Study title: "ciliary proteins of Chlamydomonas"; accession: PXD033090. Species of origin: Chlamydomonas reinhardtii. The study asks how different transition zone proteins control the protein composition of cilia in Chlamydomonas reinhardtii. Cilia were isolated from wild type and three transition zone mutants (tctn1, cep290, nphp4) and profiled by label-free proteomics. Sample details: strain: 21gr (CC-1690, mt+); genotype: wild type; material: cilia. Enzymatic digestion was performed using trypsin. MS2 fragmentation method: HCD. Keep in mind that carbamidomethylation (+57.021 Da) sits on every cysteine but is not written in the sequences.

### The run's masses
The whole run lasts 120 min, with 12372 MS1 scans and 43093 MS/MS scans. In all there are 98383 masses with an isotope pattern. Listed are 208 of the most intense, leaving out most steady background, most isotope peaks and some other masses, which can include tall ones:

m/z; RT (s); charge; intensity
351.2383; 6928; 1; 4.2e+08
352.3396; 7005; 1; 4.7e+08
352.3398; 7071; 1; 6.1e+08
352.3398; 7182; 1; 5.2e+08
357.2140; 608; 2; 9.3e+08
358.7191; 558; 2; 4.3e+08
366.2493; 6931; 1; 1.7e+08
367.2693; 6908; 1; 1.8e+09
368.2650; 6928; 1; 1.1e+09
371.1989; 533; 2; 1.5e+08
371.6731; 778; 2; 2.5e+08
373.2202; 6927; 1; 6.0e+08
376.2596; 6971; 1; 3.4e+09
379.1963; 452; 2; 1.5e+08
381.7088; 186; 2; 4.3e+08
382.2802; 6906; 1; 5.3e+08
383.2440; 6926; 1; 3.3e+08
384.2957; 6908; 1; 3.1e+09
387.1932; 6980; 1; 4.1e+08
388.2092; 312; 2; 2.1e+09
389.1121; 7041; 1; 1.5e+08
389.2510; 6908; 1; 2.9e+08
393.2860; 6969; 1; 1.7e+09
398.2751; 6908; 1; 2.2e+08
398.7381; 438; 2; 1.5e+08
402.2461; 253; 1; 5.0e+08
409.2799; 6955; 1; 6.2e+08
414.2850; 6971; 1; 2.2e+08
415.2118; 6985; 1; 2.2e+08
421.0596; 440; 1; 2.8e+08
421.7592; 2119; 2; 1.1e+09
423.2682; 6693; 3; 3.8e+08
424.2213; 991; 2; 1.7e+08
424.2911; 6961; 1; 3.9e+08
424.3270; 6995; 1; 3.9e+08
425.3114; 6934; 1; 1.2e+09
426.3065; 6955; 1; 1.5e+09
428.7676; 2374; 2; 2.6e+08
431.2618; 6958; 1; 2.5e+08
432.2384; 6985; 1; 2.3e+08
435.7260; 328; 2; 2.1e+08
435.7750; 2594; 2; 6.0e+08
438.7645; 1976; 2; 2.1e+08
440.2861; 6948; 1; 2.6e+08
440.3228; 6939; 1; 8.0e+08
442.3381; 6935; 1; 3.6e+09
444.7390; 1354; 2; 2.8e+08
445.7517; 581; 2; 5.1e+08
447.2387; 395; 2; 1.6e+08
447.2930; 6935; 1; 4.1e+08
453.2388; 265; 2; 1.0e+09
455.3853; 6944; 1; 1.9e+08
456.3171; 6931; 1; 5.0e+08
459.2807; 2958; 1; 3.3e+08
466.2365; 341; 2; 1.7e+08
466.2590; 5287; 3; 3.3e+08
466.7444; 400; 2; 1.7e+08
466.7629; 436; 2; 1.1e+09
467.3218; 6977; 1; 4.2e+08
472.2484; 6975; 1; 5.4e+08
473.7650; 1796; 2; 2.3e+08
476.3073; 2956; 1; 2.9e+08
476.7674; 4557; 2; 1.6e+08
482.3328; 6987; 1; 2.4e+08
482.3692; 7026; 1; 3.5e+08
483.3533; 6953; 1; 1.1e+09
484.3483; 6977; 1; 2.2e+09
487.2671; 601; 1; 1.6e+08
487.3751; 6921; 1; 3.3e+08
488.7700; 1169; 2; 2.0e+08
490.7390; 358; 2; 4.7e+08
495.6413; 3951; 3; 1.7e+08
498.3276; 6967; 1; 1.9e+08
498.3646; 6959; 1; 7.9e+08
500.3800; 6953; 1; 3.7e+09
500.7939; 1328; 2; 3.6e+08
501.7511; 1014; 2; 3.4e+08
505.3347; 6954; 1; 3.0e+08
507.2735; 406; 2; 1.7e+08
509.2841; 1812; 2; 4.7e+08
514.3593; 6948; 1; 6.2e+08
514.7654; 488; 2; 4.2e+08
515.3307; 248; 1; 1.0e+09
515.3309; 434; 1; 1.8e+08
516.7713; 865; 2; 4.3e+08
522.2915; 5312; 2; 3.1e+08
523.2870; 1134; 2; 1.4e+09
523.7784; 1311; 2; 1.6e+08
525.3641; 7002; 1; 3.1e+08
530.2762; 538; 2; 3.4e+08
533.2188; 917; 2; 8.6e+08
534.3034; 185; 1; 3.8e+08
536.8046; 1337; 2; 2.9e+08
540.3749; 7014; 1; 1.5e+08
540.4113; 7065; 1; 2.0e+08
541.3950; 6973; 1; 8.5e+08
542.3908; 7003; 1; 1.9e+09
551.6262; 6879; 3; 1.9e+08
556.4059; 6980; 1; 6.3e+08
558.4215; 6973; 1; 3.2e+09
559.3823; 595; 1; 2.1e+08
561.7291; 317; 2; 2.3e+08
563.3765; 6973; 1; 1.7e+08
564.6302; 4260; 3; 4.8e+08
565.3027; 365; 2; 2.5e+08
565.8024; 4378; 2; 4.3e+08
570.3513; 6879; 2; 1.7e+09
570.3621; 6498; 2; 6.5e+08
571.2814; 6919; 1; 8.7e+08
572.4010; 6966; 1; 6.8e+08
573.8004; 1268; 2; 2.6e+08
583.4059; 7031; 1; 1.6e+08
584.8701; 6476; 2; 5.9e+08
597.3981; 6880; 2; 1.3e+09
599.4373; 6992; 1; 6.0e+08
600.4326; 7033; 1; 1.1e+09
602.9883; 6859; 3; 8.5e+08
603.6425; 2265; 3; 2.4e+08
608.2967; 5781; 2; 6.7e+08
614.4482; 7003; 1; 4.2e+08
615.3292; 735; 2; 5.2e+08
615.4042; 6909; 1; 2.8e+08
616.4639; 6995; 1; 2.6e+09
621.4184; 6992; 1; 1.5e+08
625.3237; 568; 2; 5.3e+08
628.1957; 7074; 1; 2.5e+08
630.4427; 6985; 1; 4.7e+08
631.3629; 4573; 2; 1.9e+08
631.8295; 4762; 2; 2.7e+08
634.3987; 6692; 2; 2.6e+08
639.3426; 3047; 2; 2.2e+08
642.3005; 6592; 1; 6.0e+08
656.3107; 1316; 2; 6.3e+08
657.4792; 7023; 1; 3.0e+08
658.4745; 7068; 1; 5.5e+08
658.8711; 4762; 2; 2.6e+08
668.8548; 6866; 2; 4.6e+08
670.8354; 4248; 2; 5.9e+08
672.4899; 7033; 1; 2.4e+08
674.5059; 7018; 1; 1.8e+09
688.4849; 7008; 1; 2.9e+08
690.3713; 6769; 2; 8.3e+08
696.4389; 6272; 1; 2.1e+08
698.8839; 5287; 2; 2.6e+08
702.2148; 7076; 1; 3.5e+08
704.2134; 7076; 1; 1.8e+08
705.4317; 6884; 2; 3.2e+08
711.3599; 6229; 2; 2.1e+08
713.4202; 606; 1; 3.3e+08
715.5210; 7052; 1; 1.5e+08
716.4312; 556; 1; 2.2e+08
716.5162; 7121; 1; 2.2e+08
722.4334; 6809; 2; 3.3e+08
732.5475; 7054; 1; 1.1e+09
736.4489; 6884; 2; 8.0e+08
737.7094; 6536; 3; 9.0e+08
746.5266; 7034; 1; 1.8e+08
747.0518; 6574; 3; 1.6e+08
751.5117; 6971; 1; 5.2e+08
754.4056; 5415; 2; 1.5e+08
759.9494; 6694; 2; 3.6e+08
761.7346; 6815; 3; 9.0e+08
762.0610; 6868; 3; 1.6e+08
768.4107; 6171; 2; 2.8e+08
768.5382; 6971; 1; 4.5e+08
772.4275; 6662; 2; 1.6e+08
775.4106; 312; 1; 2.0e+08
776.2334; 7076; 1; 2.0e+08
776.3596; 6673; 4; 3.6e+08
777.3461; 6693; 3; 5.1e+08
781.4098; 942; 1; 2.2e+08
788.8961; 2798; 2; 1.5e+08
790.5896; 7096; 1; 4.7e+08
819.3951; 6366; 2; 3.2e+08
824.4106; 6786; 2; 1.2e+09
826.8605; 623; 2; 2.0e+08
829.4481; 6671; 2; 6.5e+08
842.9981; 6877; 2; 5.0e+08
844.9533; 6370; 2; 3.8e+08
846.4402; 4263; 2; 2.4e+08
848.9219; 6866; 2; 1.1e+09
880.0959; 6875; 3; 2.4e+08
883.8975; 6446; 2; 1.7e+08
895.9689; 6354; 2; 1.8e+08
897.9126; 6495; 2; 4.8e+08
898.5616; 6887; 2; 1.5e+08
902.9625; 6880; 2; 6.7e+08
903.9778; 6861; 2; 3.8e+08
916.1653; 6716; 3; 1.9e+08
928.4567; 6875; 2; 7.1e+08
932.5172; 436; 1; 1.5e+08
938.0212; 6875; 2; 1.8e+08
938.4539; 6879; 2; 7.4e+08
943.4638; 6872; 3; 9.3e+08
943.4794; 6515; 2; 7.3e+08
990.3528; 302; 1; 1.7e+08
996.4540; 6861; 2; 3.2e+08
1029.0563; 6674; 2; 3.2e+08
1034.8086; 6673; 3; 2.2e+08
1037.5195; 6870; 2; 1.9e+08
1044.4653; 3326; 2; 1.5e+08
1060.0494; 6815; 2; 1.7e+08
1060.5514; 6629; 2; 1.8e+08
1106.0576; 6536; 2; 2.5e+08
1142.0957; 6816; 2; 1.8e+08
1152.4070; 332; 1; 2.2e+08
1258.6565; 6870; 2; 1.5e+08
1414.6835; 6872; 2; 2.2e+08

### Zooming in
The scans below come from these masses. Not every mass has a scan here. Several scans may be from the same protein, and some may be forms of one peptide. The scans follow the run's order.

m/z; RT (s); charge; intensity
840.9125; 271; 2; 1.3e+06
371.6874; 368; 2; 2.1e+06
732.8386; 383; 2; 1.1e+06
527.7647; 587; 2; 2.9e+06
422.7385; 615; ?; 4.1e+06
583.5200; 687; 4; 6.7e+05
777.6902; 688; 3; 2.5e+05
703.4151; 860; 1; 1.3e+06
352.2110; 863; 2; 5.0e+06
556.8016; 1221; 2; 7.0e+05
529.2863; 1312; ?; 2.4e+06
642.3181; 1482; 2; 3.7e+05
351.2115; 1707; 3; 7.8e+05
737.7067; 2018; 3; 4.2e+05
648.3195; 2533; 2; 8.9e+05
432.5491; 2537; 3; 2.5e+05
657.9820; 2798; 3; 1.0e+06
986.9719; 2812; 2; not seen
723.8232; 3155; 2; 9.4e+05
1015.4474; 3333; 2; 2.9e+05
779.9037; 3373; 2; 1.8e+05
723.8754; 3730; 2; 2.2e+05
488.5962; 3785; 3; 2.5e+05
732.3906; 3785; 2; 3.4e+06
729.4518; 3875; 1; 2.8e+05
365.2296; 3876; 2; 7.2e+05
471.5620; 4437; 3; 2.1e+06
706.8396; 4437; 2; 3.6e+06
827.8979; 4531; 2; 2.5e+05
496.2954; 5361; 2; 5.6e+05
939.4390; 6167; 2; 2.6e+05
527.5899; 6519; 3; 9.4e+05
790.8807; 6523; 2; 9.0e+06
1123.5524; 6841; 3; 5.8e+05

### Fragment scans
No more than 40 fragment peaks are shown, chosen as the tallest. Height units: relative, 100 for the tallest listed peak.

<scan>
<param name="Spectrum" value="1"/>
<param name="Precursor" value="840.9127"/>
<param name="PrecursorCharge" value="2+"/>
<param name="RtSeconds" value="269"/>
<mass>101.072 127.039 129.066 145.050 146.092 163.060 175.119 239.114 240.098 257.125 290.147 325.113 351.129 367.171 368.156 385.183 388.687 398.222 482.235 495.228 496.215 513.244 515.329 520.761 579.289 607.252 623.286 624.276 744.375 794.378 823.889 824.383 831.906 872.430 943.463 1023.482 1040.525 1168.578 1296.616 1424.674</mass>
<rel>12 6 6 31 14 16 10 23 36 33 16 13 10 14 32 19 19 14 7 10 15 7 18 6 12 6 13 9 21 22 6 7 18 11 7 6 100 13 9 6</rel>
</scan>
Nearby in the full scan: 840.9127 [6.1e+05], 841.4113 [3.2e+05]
Assigned peaks:
| m/z | ion |
|---|---|
| 175.119 | y1 +R |
| 744.375 | y6 |
| 872.430 | y7 +Q |
| 943.463 | y8 +A |
| 1040.525 | y9 +P |
| 520.761 | y9^2 |
| 1168.578 | y10 +Q |
| 1424.674 | y12 +QQ |
| 257.125 | b2 +QQ |
| 385.183 | b3 +Q |
| 513.244 | b4 +Q |
| 1023.482 | y9-NH3 |
| 239.114 | b2-H2O |
| 240.098 | b2-NH3 |
| 367.171 | b3-H2O |
| 368.156 | b3-NH3 |
| 495.228 | b4-H2O |
| 496.215 | b4-NH3 |
| 623.286 | b5-H2O |
| 624.276 | b5-NH3 |
| 101.072 | a1 |
| 831.906 | precursor-H2O^2 |
| 482.235 | internal QQQP |
Possible peptides:
  QQQQQPAQGQQQQR - 99%
Protein: Uncharacterized protein (CHLRE_03g181100v5, A0A2K3DXS8)

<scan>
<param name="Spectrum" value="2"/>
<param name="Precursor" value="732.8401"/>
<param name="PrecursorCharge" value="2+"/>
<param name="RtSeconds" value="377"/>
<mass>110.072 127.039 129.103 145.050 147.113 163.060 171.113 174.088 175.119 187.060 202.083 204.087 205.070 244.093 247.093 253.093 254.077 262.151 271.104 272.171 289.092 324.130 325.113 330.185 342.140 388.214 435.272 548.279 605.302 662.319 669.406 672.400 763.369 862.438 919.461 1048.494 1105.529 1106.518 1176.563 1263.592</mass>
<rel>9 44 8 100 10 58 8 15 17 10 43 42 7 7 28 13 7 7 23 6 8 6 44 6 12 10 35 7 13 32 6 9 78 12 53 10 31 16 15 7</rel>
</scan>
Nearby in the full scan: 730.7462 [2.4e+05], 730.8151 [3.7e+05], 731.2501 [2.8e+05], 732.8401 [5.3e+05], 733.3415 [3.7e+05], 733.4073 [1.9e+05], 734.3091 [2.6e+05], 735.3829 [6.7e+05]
Assigned peaks:
| m/z | ion |
|---|---|
| 175.119 | y1 +R |
| 262.151 | y2 +S |
| 548.279 | y6 |
| 605.302 | y7 +G |
| 662.319 | y8 +G |
| 763.369 | y9 +T |
| 862.438 | y10 +V |
| 919.461 | y11 +G |
| 1048.494 | y12 +E |
| 1105.529 | y13 +G |
| 1176.563 | y14 +A |
| 1263.592 | y15 +S |
| 202.083 | b2 +NS |
| 271.104 | b3-H2O |
| 342.140 | b4-H2O |
| 174.088 | a2 |
| 244.093 | internal GEG |
Possible peptides:
  NSSAGEGVTGGGGATSR - 99%
Protein: Uncharacterized protein (CHLRE_03g181100v5, A0A2K3DXS8)

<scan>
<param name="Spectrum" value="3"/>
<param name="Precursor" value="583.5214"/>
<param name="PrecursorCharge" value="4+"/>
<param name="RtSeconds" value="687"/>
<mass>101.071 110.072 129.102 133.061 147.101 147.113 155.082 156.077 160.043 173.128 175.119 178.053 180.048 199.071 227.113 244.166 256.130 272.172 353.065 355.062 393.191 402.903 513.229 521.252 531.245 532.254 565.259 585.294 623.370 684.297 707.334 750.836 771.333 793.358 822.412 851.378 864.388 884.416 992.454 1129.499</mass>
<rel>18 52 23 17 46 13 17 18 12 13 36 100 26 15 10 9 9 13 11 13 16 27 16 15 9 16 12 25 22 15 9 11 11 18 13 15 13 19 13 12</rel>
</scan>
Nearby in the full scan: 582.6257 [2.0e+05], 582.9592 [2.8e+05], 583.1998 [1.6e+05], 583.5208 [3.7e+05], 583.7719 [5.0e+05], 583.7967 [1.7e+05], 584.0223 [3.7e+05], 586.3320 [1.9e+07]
Assigned peaks:
| m/z | ion |
|---|---|
| 175.119 | y1 +R |
| 393.191 | y3 +SM |
| 521.252 | y4 +Q |
| 793.358 | y7 +SGQ |
| 864.388 | y8 +A |
| 992.454 | y9 +Q |
| 1129.499 | y10 +H |
| 565.259 | y10^2 |
| 707.334 | y12^2 +FH |
| 750.836 | y13^2 +S |
| 851.378 | y15^2 +NS |
| 155.082 | b2 +PG |
| 256.130 | b3 +T |
| 531.245 | b6 +STS |
| 513.229 | b6-H2O |
| 101.071 | Imm-Q |
| 110.072 | Imm-H |
Possible peptides:
  PGTSTSVNSSFHHQASGQQSMR - 99%
Protein: Flagellar associated protein (CHLRE_12g497450v5, A0A2K3D3H6)

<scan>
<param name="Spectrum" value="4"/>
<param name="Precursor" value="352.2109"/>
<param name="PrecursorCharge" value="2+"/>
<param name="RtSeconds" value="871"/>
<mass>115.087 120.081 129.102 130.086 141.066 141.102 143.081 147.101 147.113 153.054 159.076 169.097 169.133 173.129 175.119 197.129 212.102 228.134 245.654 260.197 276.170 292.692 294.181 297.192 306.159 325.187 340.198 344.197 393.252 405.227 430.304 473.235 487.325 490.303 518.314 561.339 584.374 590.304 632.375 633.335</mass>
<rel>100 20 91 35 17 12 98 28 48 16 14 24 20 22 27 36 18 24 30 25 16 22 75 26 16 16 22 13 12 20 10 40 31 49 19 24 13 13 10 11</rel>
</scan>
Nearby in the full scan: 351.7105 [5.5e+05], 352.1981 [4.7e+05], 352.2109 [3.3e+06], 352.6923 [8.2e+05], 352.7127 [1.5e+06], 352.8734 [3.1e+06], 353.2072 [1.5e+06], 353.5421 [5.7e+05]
Assigned peaks:
| m/z | ion |
|---|---|
| 147.113 | y1 +K |
| 294.181 | y2 +F |
| 393.252 | y3 +V |
| 490.303 | y4 +P |
| 245.654 | y4^2 |
| 561.339 | y5 +A |
| 632.375 | y6 +A |
| 143.081 | b2 +AA |
| 129.102 | y1-H2O |
| 130.086 | y1-NH3 |
| 276.170 | y2-H2O |
| 115.087 | a2 |
| 141.102 | internal AP-CO |
| 169.097 | internal AP |
| 169.133 | internal PV-CO |
| 197.129 | internal PV |
| 344.197 | internal PVF |
| 120.081 | Imm-F |
Possible peptides:
  AAAPVFK - 99%
Protein: Cilia- and flagella-associated protein 100 (FAP100, A8I4E9)
Likely also present: KAASDPGGLLK, charge 3, m/z 352.87; its peaks: y2 260.197, y4 430.304, b5 473.235, y5 487.325, y6 584.374

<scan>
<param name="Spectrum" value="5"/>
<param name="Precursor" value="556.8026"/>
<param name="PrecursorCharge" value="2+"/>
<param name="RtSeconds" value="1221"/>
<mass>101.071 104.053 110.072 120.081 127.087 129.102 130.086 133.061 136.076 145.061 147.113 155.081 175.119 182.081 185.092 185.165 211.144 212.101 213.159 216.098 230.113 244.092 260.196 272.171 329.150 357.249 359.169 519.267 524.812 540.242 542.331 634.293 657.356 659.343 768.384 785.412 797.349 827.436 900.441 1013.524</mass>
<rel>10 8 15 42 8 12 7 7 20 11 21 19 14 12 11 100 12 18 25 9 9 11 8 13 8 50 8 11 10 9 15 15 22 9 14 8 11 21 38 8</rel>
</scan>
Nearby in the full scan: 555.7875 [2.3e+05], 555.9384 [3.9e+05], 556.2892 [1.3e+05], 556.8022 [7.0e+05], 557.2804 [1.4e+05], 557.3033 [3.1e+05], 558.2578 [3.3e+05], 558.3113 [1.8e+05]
Assigned peaks:
| m/z | ion |
|---|---|
| 147.113 | y1 +K |
| 657.356 | y5 |
| 785.412 | y6 +Q |
| 900.441 | y7 +D |
| 1013.524 | y8 +L |
| 213.159 | b2 +VL |
| 129.102 | y1-H2O |
| 130.086 | y1-NH3 |
| 768.384 | y6-NH3 |
| 185.165 | a2 |
| 101.071 | Imm-Q |
| 104.053 | Imm-M |
| 110.072 | Imm-H |
Possible peptides:
  VLDQMHKNK - 80%
  something unlisted - 20%
Protein: PAS domain-containing protein (CHLRE_10g457400v5, A0A2K3DBM8), if the peptide is right

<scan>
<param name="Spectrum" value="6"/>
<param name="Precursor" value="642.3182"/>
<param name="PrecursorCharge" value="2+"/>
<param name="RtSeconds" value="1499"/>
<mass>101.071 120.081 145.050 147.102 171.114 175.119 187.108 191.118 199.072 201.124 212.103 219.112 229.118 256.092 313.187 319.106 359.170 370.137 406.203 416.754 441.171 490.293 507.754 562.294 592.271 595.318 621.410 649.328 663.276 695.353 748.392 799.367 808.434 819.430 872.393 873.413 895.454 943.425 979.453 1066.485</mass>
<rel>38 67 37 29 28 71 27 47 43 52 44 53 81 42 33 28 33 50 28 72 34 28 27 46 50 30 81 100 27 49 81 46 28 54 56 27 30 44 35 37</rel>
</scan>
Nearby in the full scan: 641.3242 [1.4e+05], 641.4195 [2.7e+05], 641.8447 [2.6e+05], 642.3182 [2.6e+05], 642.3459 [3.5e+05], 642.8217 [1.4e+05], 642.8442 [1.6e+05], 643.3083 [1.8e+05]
Assigned peaks:
| m/z | ion |
|---|---|
| 175.119 | y1 +R |
| 595.318 | y5 |
| 895.454 | y8 +TQA |
| 649.328 | y6-NH3 |
| 199.072 | b2-H2O |
| 872.393 | b9-NH3 |
| 101.071 | Imm-Q |
Possible peptides:
  DTATTQASLGYR - 50%
  something unlisted - 50%
Protein: Inositol polyphosphate multikinase (CHLRE_12g555450v5, A8IYR0), if the peptide is right
Likely also present: FASCAVSGVSSGR, charge 2, m/z 642.80; its peaks: b2 219.112, y4 406.203, y6 562.294, y8 748.392, y9 819.430

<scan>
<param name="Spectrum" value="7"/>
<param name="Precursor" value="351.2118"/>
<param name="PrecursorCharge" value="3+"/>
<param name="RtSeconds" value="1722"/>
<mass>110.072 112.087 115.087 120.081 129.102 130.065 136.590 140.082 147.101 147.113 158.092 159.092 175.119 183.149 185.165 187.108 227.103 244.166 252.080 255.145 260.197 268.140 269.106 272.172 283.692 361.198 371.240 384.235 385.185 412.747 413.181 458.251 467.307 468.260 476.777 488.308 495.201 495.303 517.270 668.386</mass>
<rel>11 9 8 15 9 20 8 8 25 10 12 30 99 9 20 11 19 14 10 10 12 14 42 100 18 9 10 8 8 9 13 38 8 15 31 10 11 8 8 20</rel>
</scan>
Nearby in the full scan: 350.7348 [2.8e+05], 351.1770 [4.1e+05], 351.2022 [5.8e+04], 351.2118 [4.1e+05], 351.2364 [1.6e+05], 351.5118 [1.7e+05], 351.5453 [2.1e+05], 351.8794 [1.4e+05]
Assigned peaks:
| m/z | ion |
|---|---|
| 175.119 | y1 +R |
| 361.198 | y2 +W |
| 458.251 | y3 +P |
| 668.386 | y5 +PL |
| 412.747 | y6^2 +R |
| 476.777 | y7^2 +Q |
| 384.235 | b3 +VQR |
| 158.092 | y1-NH3 |
| 468.260 | y7-NH3^2 |
| 495.303 | internal QRPL |
| 112.087 | Imm-R-NH3 |
| 159.092 | Imm-W |
Possible peptides:
  VQRPLPWR - 99%
Protein: methylenetetrahydrofolate reductase (NADH) (CHLRE_10g433600v5, A0A2K3DA10)

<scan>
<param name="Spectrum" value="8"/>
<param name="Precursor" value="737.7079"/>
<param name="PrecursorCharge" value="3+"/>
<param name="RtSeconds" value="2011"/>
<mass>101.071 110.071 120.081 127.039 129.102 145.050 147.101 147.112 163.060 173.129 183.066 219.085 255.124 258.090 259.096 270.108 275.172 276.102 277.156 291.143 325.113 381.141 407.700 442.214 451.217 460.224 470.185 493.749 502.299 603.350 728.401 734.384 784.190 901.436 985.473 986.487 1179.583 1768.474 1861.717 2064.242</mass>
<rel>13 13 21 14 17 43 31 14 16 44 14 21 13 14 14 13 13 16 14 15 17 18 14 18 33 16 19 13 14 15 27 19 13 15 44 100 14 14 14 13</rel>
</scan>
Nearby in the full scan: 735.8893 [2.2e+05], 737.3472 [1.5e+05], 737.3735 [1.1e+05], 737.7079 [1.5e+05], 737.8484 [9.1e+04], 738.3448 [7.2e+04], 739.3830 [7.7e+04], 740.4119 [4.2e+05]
Assigned peaks:
| m/z | ion |
|---|---|
| 147.112 | y1 +K |
| 275.172 | y2 +Q |
| 502.299 | y4 +NL |
| 603.350 | y5 +T |
| 734.384 | y6 +M |
| 460.224 | b9^2 |
| 129.102 | y1-H2O |
| 407.700 | b8-H2O^2 |
| 901.436 | b9-H2O |
| 451.217 | b9-H2O^2 |
| 173.129 | a2 |
| 101.071 | Imm-Q |
| 110.071 | Imm-H |
Possible peptides:
  SIGHAHQTSISTQQMTNLQK picked at isotope +1 - 90%
Protein: Uncharacterized protein (CHLRE_03g181100v5, A0A2K3DXS8)

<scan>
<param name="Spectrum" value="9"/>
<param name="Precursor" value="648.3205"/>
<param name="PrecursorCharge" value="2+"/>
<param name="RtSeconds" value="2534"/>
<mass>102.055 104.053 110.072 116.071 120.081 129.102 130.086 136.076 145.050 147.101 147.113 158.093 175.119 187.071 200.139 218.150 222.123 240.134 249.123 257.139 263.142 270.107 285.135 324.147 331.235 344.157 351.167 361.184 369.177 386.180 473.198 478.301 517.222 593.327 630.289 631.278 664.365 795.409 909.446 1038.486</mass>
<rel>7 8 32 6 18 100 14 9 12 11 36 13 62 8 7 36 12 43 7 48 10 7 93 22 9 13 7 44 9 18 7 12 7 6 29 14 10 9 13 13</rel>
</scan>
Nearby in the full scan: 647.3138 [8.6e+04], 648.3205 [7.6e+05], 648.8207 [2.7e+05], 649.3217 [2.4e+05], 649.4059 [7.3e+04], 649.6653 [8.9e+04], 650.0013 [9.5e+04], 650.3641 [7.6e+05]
Assigned peaks:
| m/z | ion |
|---|---|
| 147.113 | y1 +K |
| 218.150 | y2 +A |
| 331.235 | y3 +I |
| 478.301 | y4 +F |
| 593.327 | y5 +D |
| 664.365 | y6 +A |
| 795.409 | y7 +M |
| 909.446 | y8 +N |
| 1038.486 | y9 +E |
| 129.102 | y1-H2O |
| 130.086 | y1-NH3 |
| 200.139 | y2-H2O |
| 240.134 | b2-H2O |
| 369.177 | b3-H2O |
| 102.055 | a1 |
| 104.053 | Imm-M |
| 120.081 | Imm-F |
Possible peptides:
  EKENMADFIAK - 99%
Protein: Cilia- and flagella-associated protein 100 (FAP100, A8I4E9)

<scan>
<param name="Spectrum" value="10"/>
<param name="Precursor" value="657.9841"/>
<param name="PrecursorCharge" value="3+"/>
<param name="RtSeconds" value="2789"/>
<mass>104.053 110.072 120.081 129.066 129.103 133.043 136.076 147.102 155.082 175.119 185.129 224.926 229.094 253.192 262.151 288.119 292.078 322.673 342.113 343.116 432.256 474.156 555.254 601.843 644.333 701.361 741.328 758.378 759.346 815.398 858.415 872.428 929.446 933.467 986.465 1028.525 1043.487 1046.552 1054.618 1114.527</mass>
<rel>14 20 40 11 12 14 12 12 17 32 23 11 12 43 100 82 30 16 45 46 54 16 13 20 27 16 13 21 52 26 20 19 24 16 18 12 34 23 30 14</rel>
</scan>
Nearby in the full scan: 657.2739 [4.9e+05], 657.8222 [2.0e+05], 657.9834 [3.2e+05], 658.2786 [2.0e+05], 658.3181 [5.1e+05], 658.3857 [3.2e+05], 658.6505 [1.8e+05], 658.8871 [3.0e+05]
Assigned peaks:
| m/z | ion |
|---|---|
| 175.119 | y1 +R |
| 262.151 | y2 +S |
| 432.256 | y4 +GL |
| 644.333 | y6 +PD |
| 322.673 | y6^2 |
| 701.361 | y7 +G |
| 758.378 | y8 +G |
| 815.398 | y9 +G |
| 872.428 | y10 +G |
| 1114.527 | y14 |
| 555.254 | b5 |
| 759.346 | b7 +FG |
| 858.415 | b8 +V |
| 929.446 | b9 +A |
| 986.465 | b10 +G |
| 1043.487 | b11 +G |
| 741.328 | b7-H2O |
| 129.066 | internal AG |
| 155.082 | internal GP |
| 229.094 | internal GGGG |
| 110.072 | Imm-H |
| 120.081 | Imm-F |
Possible peptides:
  HQSTTFGVAGGGGGGGPDGLSR - 99%
Protein: Flagellar associated protein (CHLRE_12g497450v5, A0A2K3D3H6)

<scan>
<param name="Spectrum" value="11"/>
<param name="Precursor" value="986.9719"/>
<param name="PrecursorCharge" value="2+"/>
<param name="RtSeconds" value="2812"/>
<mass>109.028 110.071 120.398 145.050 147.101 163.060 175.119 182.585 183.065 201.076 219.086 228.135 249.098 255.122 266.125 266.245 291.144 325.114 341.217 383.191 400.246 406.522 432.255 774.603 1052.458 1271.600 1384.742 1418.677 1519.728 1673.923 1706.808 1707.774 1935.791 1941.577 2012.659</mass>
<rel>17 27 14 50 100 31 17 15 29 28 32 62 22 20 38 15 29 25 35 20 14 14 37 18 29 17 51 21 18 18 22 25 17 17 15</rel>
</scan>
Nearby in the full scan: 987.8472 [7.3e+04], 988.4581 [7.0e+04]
Assigned peaks:
| m/z | ion |
|---|---|
| 175.119 | y1 +R |
| 432.255 | y4 +GLS |
| 1706.808 | y20 |
| 266.125 | b2 +HQ |
| 249.098 | b2-NH3 |
| 110.071 | Imm-H |
Possible peptides:
  HQSTTFGVAGGGGGGGPDGLSR picked at isotope +1 - 60%
  something unlisted - 40%
Protein: Flagellar associated protein (CHLRE_12g497450v5, A0A2K3D3H6), if the peptide is right

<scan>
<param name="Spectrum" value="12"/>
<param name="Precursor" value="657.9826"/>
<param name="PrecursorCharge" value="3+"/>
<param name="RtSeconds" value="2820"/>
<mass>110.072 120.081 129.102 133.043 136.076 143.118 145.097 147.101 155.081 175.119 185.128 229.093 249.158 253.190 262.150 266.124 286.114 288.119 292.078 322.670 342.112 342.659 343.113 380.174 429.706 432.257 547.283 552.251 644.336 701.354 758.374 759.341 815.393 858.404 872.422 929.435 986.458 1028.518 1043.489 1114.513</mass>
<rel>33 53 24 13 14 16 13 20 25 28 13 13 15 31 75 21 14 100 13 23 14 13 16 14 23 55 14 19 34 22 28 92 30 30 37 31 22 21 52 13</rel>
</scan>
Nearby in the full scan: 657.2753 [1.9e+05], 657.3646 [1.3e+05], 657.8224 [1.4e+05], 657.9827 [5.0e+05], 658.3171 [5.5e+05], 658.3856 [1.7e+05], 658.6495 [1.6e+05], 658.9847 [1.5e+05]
Same precursor as scan 10. Shared peaks include scan 10's y4, y6, y6^2, y7, y8, y9, y10 and y14.
Assigned peaks:
| m/z | ion |
|---|---|
| 175.119 | y1 +R |
| 262.150 | y2 +S |
| 432.257 | y4 +GL |
| 547.283 | y5 +D |
| 644.336 | y6 +P |
| 322.670 | y6^2 |
| 701.354 | y7 +G |
| 758.374 | y8 +G |
| 815.393 | y9 +G |
| 872.422 | y10 +G |
| 1114.513 | y14 |
| 266.124 | b2 +HQ |
| 759.341 | b7 |
| 380.174 | b7^2 |
| 858.404 | b8 +V |
| 429.706 | b8^2 |
| 929.435 | b9 +A |
| 986.458 | b10 +G |
| 1043.489 | b11 +G |
| 342.659 | b6-H2O^2 |
| 155.081 | internal GP |
| 229.093 | internal GGGG |
| 110.072 | Imm-H |
| 120.081 | Imm-F |
Possible peptides:
  HQSTTFGVAGGGGGGGPDGLSR - 99%
Protein: Flagellar associated protein (CHLRE_12g497450v5, A0A2K3D3H6)

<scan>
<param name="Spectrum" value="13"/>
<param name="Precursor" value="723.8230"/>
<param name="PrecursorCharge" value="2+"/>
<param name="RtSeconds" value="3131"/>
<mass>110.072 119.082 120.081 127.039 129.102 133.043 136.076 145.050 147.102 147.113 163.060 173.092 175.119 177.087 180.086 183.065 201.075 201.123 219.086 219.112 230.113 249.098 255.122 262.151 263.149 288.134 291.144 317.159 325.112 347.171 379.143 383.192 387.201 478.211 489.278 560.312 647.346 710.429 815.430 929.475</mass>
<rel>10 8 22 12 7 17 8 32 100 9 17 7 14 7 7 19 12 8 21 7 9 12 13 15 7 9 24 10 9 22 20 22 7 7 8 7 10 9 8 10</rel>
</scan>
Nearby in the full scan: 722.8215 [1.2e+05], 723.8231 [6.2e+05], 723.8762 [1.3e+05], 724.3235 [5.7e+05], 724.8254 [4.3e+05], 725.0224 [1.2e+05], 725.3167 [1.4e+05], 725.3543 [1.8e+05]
Assigned peaks: nothing assigned
Possible peptides: no peptide assigned

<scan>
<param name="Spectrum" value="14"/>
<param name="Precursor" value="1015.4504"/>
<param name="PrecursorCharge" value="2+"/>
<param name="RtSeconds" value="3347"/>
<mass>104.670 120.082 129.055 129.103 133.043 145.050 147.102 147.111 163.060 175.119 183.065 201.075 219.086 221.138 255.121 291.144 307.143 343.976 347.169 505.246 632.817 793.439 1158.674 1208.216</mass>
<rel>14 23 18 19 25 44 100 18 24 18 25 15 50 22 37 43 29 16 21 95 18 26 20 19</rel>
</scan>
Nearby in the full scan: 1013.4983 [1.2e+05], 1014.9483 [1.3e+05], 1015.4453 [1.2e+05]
Assigned peaks: nothing assigned
Possible peptides: no reliable match

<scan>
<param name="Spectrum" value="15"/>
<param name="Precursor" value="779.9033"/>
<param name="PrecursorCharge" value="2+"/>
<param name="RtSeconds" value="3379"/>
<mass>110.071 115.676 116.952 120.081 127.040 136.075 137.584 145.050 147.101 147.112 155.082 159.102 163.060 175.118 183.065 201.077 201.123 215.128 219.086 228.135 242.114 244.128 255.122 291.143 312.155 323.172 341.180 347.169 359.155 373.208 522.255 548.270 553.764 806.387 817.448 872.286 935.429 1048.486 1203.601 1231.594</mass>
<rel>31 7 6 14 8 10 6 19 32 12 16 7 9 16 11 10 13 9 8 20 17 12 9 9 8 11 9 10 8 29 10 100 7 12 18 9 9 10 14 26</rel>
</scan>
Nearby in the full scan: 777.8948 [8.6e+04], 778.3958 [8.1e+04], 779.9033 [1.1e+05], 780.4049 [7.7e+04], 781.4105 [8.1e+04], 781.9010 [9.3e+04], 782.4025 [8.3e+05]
Assigned peaks:
| m/z | ion |
|---|---|
| 147.112 | y1 +K |
| 373.208 | y3 +PE |
| 806.387 | y8 |
| 935.429 | y9 +E |
| 155.082 | b2 +PG |
| 242.114 | b3 +S |
| 341.180 | b4 +V |
| 323.172 | b4-H2O |
Possible peptides:
  PGSVGLLEGSSTTPEK - 90%
Protein: EF-hand domain-containing protein (CHLRE_06g302200v5, A0A2K3DR30)

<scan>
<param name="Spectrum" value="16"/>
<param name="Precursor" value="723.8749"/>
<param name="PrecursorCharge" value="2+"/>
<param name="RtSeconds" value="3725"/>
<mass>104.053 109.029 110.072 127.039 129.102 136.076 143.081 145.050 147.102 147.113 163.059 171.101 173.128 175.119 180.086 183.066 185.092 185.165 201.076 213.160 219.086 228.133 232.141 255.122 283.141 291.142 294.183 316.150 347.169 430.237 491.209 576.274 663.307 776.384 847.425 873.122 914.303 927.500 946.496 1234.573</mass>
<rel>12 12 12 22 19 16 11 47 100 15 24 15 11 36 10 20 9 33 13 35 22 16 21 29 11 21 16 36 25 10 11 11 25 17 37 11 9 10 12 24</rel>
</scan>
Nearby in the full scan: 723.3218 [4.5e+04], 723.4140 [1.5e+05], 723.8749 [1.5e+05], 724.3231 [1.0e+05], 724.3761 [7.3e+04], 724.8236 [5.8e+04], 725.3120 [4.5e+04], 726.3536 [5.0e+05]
Assigned peaks:
| m/z | ion |
|---|---|
| 175.119 | y1 +R |
| 232.141 | y2 +G |
| 347.169 | y3 +D |
| 576.274 | y6 +GTA |
| 663.307 | y7 +S |
| 776.384 | y8 +L |
| 847.425 | y9 +A |
| 946.496 | y10 +V |
| 213.160 | b2 +VL |
| 185.165 | a2 |
Possible peptides:
  VLAGCVALSGTADGR - 99%
Protein: EF-hand domain-containing protein (CHLRE_06g302200v5, A0A2K3DR30)

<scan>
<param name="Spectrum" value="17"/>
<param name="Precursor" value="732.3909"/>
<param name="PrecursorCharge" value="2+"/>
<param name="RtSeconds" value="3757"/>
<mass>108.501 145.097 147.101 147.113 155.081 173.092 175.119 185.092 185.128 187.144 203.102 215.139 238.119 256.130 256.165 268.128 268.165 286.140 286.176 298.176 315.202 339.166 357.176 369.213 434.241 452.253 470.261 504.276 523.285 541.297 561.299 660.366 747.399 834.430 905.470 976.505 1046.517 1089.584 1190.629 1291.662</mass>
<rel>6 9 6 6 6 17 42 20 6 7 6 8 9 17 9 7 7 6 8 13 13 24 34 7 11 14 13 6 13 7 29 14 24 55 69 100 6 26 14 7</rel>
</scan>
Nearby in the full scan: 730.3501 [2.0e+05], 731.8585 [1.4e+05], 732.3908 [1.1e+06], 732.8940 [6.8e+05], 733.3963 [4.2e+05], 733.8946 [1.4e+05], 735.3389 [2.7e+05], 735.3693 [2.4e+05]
Assigned peaks:
| m/z | ion |
|---|---|
| 175.119 | y1 +R |
| 504.276 | y4 +TLD |
| 561.299 | y5 +G |
| 660.366 | y6 +V |
| 747.399 | y7 +S |
| 834.430 | y8 +S |
| 905.470 | y9 +A |
| 976.505 | y10 +A |
| 1089.584 | y11 +L |
| 1190.629 | y12 +T |
| 1291.662 | y13 +T |
| 173.092 | b2 +AT |
| 155.081 | b2-H2O |
| 256.130 | b3-H2O |
| 357.176 | b4-H2O |
| 470.261 | b5-H2O |
| 541.297 | b6-H2O |
| 145.097 | a2 |
| 185.092 | internal TT-H2O |
| 185.128 | internal LA |
| 187.144 | internal TL-CO |
| 203.102 | internal TT |
| 215.139 | internal TL |
| 256.165 | internal LAA |
| 268.165 | internal TLA-H2O |
| 286.176 | internal TLA |
Possible peptides:
  ATTTLAASSVGTLDR - 99%
Protein: Cilia- and flagella-associated protein 100 (FAP100, A8I4E9)

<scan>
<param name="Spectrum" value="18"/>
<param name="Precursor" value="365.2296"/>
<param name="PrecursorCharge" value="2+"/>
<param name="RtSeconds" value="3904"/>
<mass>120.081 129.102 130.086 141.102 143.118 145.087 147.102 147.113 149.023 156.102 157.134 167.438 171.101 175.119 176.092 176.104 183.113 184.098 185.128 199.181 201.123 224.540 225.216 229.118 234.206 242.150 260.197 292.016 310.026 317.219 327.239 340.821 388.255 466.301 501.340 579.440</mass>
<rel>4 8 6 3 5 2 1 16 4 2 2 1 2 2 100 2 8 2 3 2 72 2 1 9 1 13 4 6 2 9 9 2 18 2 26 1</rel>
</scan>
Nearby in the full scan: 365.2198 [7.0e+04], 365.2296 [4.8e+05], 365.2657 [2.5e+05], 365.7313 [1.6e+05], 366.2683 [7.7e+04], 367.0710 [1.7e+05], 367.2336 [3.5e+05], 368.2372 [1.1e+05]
Assigned peaks:
| m/z | ion |
|---|---|
| 147.113 | y1 +K |
| 260.197 | y2 +I |
| 317.219 | y3 +G |
| 388.255 | y4 +A |
| 501.340 | y5 +L |
| 229.118 | b2 +DL |
| 129.102 | y1-H2O |
| 130.086 | y1-NH3 |
| 201.123 | a2 |
| 157.134 | internal LA-CO |
| 185.128 | internal LA |
| 242.150 | internal LAG |
Possible peptides:
  DLLAGIK - 95%
Protein: methylenetetrahydrofolate reductase (NADH) (CHLRE_10g433600v5, A0A2K3DA10)

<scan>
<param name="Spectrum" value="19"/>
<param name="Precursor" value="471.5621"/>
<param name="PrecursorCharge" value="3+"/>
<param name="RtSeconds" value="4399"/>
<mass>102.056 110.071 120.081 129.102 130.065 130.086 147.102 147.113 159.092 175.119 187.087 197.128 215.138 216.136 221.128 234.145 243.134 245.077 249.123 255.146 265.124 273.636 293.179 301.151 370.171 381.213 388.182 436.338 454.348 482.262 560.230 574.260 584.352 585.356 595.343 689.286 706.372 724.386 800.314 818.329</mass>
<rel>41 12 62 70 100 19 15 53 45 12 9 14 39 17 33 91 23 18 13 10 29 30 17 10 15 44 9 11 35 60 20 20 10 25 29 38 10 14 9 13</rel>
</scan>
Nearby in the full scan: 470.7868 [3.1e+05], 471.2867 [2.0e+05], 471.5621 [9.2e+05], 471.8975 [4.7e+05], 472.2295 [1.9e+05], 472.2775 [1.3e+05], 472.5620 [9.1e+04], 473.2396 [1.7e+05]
Assigned peaks:
| m/z | ion |
|---|---|
| 147.113 | y1 +K |
| 234.145 | y2 +S |
| 381.213 | y3 +F |
| 482.262 | y4 +T |
| 595.343 | y5 +L |
| 724.386 | y6 +E |
| 301.151 | b3 +KGD |
| 388.182 | b4 +S |
| 574.260 | b5 +W |
| 689.286 | b6 +D |
| 818.329 | b7 +E |
| 129.102 | y1-H2O |
| 130.086 | y1-NH3 |
| 216.136 | y2-H2O |
| 706.372 | y6-H2O |
| 370.171 | b4-H2O |
| 800.314 | b7-H2O |
| 197.128 | internal LT-H2O |
| 215.138 | internal LT |
| 221.128 | internal TF-CO |
| 243.134 | internal EL |
| 245.077 | internal DE |
| 249.123 | internal TF |
| 102.056 | Imm-E |
| 120.081 | Imm-F |
| 159.092 | Imm-W |
Possible peptides:
  KGDSWDELTFSK - 99%
Protein: Pherophorin domain-containing protein (CHLRE_09g396100v5, A0A2K3DD77)

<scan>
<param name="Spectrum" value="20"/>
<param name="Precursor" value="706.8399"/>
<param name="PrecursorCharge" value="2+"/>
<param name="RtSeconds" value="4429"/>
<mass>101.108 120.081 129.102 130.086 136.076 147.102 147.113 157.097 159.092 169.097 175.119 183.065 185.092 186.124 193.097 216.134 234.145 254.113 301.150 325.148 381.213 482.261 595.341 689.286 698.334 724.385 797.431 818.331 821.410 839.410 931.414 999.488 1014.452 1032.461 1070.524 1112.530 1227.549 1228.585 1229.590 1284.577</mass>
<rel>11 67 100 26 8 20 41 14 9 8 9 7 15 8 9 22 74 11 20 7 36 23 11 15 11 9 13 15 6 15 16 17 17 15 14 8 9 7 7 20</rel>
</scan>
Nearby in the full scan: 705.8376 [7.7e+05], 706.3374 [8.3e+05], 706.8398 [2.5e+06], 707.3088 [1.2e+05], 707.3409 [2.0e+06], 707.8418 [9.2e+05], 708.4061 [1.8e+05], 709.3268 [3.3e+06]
Same neutral mass as scan 19, in a different charge state. Recurring here: scan 19's b6, b7, y1, y2, y3, y4, y5 and y6.
Assigned peaks:
| m/z | ion |
|---|---|
| 147.113 | y1 +K |
| 234.145 | y2 +S |
| 381.213 | y3 +F |
| 482.261 | y4 +T |
| 595.341 | y5 +L |
| 724.385 | y6 +E |
| 839.410 | y7 +D |
| 1112.530 | y9 +SW |
| 1227.549 | y10 +D |
| 1284.577 | y11 +G |
| 186.124 | b2 +KG |
| 301.150 | b3 +D |
| 689.286 | b6 +SWD |
| 818.331 | b7 +E |
| 931.414 | b8 +L |
| 1032.461 | b9 +T |
| 129.102 | y1-H2O |
| 130.086 | y1-NH3 |
| 216.134 | y2-H2O |
| 821.410 | y7-H2O |
| 169.097 | b2-NH3 |
| 1014.452 | b9-H2O |
| 101.108 | a1 |
| 120.081 | Imm-F |
| 159.092 | Imm-W |
Possible peptides:
  KGDSWDELTFSK - 99%
Protein: Pherophorin domain-containing protein (CHLRE_09g396100v5, A0A2K3DD77)

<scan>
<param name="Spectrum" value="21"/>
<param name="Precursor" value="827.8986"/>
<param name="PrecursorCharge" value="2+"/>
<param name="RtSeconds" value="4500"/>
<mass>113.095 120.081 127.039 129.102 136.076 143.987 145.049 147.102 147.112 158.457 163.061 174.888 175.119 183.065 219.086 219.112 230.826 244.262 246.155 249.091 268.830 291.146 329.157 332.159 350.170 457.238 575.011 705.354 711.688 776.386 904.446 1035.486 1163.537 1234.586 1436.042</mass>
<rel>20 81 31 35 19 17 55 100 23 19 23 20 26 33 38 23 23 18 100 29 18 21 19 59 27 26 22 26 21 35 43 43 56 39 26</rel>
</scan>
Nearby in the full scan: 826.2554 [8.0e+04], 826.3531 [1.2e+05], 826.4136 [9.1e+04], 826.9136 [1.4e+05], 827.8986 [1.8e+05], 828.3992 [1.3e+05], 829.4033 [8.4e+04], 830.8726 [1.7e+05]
Assigned peaks:
| m/z | ion |
|---|---|
| 175.119 | y1 +R |
| 246.155 | y2 +A |
| 705.354 | y7 |
| 776.386 | y8 +A |
| 904.446 | y9 +Q |
| 1035.486 | y10 +M |
| 1163.537 | y11 +Q |
| 1234.586 | y12 +A |
| 350.170 | b3 +TTF |
| 332.159 | b3-H2O |
| 219.112 | internal FA |
| 120.081 | Imm-F |
Possible peptides:
  TTFAAQMQATATADAR - 99%
Protein: Cilia- and flagella-associated protein 100 (FAP100, A8I4E9)

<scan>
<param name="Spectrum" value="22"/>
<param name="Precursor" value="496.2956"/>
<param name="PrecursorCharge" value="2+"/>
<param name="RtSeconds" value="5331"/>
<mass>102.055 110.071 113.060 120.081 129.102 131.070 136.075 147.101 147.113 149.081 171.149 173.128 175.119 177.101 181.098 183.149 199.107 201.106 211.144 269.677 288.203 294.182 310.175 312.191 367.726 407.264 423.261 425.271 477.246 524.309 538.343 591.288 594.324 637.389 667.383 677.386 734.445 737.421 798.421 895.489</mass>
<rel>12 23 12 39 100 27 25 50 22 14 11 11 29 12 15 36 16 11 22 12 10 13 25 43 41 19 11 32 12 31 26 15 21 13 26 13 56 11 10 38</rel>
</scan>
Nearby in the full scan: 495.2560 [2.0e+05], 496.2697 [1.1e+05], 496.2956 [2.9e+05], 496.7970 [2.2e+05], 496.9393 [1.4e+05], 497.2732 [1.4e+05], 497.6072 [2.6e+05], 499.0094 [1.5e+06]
Assigned peaks:
| m/z | ion |
|---|---|
| 147.113 | y1 +K |
| 310.175 | y2 +Y |
| 423.261 | y3 +L |
| 524.309 | y4 +T |
| 637.389 | y5 +I |
| 734.445 | y6 +P |
| 367.726 | y6^2 |
| 129.102 | y1-H2O |
| 294.182 | internal PIT-H2O |
| 312.191 | internal PIT |
| 136.075 | Imm-Y |
Possible peptides:
  SGIPITLYK - 99%
Protein: Flagellar associated protein (CHLRE_12g497450v5, A0A2K3D3H6)

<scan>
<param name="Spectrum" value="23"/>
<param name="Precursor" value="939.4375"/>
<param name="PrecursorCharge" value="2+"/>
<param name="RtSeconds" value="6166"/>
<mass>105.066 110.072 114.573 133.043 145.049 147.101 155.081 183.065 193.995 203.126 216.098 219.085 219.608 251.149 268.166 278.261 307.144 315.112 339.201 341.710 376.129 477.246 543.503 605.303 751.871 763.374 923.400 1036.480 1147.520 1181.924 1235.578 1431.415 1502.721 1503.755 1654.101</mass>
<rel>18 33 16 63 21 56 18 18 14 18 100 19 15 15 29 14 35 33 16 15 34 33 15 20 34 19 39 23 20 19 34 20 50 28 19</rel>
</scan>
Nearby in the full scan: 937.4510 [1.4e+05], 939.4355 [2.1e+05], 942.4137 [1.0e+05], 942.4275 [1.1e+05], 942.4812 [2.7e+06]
Assigned peaks:
| m/z | ion |
|---|---|
| 307.144 | y2 +CK |
| 477.246 | y4 +GL |
| 605.303 | y6 +GA |
| 763.374 | y8 +SA |
| 923.400 | y9 +C |
| 1036.480 | y10 +L |
| 1235.578 | y12 +AQ |
| 1502.721 | y15 +PGL |
| 751.871 | y15^2 |
| 216.098 | b2 +SQ |
| 376.129 | b3 +C |
| 1147.520 | y11-NH3 |
| 155.081 | internal PG |
| 268.166 | internal PGL |
| 315.112 | internal CPG |
| 339.201 | internal PGLA |
| 133.043 | Imm-C(cam) |
Possible peptides:
  SQCPGLAQLCSAGAGLCK - 99%
Protein: Pherophorin domain-containing protein (CHLRE_11g481750v5, A8J790)

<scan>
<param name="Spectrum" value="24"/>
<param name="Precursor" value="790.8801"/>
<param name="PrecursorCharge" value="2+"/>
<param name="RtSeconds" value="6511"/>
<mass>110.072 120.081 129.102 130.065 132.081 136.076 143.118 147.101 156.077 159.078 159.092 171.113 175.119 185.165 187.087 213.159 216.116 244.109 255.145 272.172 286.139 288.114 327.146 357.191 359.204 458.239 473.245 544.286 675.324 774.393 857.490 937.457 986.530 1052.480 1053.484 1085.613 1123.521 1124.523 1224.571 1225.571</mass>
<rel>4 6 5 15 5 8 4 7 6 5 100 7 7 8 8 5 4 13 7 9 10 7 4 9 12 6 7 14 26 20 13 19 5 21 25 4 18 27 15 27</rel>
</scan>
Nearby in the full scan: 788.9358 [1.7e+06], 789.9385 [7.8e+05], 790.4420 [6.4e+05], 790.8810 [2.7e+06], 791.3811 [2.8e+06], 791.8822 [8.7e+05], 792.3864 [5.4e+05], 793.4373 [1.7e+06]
Assigned peaks:
| m/z | ion |
|---|---|
| 175.119 | y1 +R |
| 272.172 | y2 +P |
| 359.204 | y3 +S |
| 473.245 | y4 +N |
| 544.286 | y5 +A |
| 675.324 | y6 +M |
| 774.393 | y7 +V |
| 937.457 | y8 +Y |
| 1052.480 | y9 +D |
| 1123.521 | y10 +A |
| 1224.571 | y11 +T |
| 171.113 | b2 +LG |
| 357.191 | b3 +W |
| 458.239 | b4 +T |
| 255.145 | y2-NH3 |
| 143.118 | a2 |
| 216.116 | internal GW-CO |
| 244.109 | internal GW |
| 136.076 | Imm-Y |
| 159.092 | Imm-W |
| 1053.484 | y9 iso1 |
Possible peptides:
  LGWTADYVMANSPR - 99%
Protein: Pherophorin domain-containing protein (CHLRE_09g396100v5, A0A2K3DD77)

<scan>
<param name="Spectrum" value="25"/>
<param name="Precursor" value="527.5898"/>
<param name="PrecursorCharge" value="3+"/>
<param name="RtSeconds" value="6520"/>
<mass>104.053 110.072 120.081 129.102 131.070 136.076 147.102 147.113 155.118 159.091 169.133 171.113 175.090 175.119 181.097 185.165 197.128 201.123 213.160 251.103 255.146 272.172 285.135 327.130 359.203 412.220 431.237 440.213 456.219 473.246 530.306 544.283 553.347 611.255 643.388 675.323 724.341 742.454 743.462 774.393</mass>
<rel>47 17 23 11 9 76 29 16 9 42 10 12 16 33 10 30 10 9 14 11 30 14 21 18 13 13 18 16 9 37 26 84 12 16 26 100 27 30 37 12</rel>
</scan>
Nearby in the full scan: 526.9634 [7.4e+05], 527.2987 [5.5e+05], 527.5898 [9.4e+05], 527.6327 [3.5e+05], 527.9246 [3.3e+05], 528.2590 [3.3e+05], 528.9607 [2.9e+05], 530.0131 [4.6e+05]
The same neutral mass as scan 24, at another charge and at about the same time. Recurring here: scan 24's b2, y1, y2, y3, y4, y5, y6 and y7.
Assigned peaks:
| m/z | ion |
|---|---|
| 175.119 | y1 +R |
| 272.172 | y2 +P |
| 359.203 | y3 +S |
| 473.246 | y4 +N |
| 544.283 | y5 +A |
| 675.323 | y6 +M |
| 774.393 | y7 +V |
| 171.113 | b2 +LG |
| 255.146 | y2-NH3 |
| 456.219 | y4-NH3 |
| 104.053 | Imm-M |
| 136.076 | Imm-Y |
| 159.091 | Imm-W |
Possible peptides:
  LGWTADYVMANSPR - 99%
Protein: Pherophorin domain-containing protein (CHLRE_09g396100v5, A0A2K3DD77)

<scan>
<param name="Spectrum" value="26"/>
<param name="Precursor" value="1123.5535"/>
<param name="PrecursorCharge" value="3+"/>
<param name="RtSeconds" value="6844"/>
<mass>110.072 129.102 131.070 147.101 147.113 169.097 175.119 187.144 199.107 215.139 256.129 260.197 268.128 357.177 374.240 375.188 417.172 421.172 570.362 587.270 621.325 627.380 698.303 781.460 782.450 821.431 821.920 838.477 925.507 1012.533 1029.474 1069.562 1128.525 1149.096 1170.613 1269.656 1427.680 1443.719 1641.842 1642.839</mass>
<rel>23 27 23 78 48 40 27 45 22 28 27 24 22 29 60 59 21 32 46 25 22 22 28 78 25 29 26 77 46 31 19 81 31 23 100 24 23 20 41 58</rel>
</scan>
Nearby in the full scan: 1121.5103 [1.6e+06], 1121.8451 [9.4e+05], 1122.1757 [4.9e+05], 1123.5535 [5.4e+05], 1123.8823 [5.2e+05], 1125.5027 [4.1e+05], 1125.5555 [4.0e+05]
Assigned peaks:
| m/z | ion |
|---|---|
| 147.113 | y1 +K |
| 260.197 | y2 +L |
| 374.240 | y3 +N |
| 570.362 | y5 +PV |
| 627.380 | y6 +G |
| 781.460 | y8 +PG |
| 838.477 | y9 +G |
| 925.507 | y10 +S |
| 1012.533 | y11 +S |
| 1069.562 | y12 +G |
| 1170.613 | y13 +T |
| 1641.842 | y18 |
| 821.431 | y18^2 |
| 215.139 | b2 +TL |
| 587.270 | b5 +ENE |
| 129.102 | y1-H2O |
| 698.303 | b7-NH3 |
| 187.144 | a2 |
| 169.097 | internal AP |
| 199.107 | internal PT |
| 357.177 | internal LEN |
| 375.188 | internal TSSV |
| 1642.839 | y18 iso1 |
Possible peptides:
  TLENEGAFTLSM[Oxidation]GSSNAPTSSVTGSSGPGGPVNLK picked at isotope +1 - 80%
  TLENEGAFTLSM[Oxidation]GSSN[Deamidated]APTSSVTGSSGPGGPVNLK - 5%
A deamidated peptide is hard to tell from a heavier isotope of the unmodified one.
Protein: Cilia- and flagella-associated protein 100 (FAP100, A8I4E9)

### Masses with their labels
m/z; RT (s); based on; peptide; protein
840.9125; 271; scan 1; QQQQQPAQGQQQQR; Uncharacterized protein (A0A2K3DXS8)
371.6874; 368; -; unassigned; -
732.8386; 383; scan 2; NSSAGEGVTGGGGATSR; Uncharacterized protein (A0A2K3DXS8)
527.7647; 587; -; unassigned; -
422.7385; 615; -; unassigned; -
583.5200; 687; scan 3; PGTSTSVNSSFHHQASGQQSMR; Flagellar associated protein (A0A2K3D3H6)
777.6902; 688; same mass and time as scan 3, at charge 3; PGTSTSVNSSFHHQASGQQSMR; Flagellar associated protein (A0A2K3D3H6)
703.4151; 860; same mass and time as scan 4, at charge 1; AAAPVFK; FAP100
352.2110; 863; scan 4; AAAPVFK; FAP100
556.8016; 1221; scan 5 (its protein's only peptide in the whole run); VLDQMHKNK (uncertain); PAS domain-containing protein (A0A2K3DBM8), if the peptide is right (rests on one peptide)
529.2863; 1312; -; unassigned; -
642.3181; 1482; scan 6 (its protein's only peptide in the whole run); DTATTQASLGYR (uncertain); Inositol polyphosphate multikinase (A8IYR0), if the peptide is right (rests on one peptide)
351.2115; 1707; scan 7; VQRPLPWR; methylenetetrahydrofolate reductase (NADH) (A0A2K3DA10)
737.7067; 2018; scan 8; SIGHAHQTSISTQQMTNLQK picked at isotope +1; Uncharacterized protein (A0A2K3DXS8)
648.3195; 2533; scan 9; EKENMADFIAK; FAP100
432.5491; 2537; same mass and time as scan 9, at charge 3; EKENMADFIAK; FAP100
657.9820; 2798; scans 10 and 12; HQSTTFGVAGGGGGGGPDGLSR; Flagellar associated protein (A0A2K3D3H6)
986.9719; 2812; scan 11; HQSTTFGVAGGGGGGGPDGLSR picked at isotope +1 (uncertain); Flagellar associated protein (A0A2K3D3H6), if the peptide is right
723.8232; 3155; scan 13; unassigned; -
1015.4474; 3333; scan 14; unassigned; -
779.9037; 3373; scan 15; PGSVGLLEGSSTTPEK; EF-hand domain-containing protein (A0A2K3DR30)
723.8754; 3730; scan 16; VLAGCVALSGTADGR; EF-hand domain-containing protein (A0A2K3DR30)
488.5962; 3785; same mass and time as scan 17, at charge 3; ATTTLAASSVGTLDR; FAP100
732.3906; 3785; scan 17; ATTTLAASSVGTLDR; FAP100
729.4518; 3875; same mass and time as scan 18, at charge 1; DLLAGIK; methylenetetrahydrofolate reductase (NADH) (A0A2K3DA10)
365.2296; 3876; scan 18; DLLAGIK; methylenetetrahydrofolate reductase (NADH) (A0A2K3DA10)
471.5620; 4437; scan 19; KGDSWDELTFSK; Pherophorin domain-containing protein (A0A2K3DD77)
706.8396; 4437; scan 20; KGDSWDELTFSK; Pherophorin domain-containing protein (A0A2K3DD77)
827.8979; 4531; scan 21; TTFAAQMQATATADAR; FAP100
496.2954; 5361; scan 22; SGIPITLYK; Flagellar associated protein (A0A2K3D3H6)
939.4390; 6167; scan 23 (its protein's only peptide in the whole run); SQCPGLAQLCSAGAGLCK; Pherophorin domain-containing protein (A8J790) (rests on one peptide)
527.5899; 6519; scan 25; LGWTADYVMANSPR; Pherophorin domain-containing protein (A0A2K3DD77)
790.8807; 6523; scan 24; LGWTADYVMANSPR; Pherophorin domain-containing protein (A0A2K3DD77)
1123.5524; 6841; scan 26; TLENEGAFTLSM[Oxidation]GSSNAPTSSVTGSSGPGGPVNLK picked at isotope +1 (uncertain); FAP100

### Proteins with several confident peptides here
- Scans 1, 2 and 8: 3 peptides of Uncharacterized protein (CHLRE_03g181100v5, A0A2K3DXS8). These scans cover residues 310-323, 451-467 and 469-488 of its 896 residues.
- Scans 3, 10, 12 and 22: 3 peptides of Flagellar associated protein (CHLRE_12g497450v5, A0A2K3D3H6). These scans cover residues 207-250 and 468-476 of its 601 residues. Scan 11 may belong here too.
- Scans 4, 9, 17, 21 and 26: 5 peptides of Cilia- and flagella-associated protein 100 (FAP100, A8I4E9). These scans cover residues 65-80, 94-108, 111-121, 409-443 and 530-536 of its 576 residues.
- Scans 7 and 18: 2 peptides of methylenetetrahydrofolate reductase (NADH) (CHLRE_10g433600v5, A0A2K3DA10). These scans cover residues 309-316 and 570-576 of its 600 residues.
- Scans 15 and 16: 2 peptides of EF-hand domain-containing protein (CHLRE_06g302200v5, A0A2K3DR30). These scans cover residues 244-259 and 272-286 of its 881 residues.
- Scans 19, 20, 24 and 25: 2 peptides of Pherophorin domain-containing protein (CHLRE_09g396100v5, A0A2K3DD77). These scans cover residues 109-134 of its 175 residues.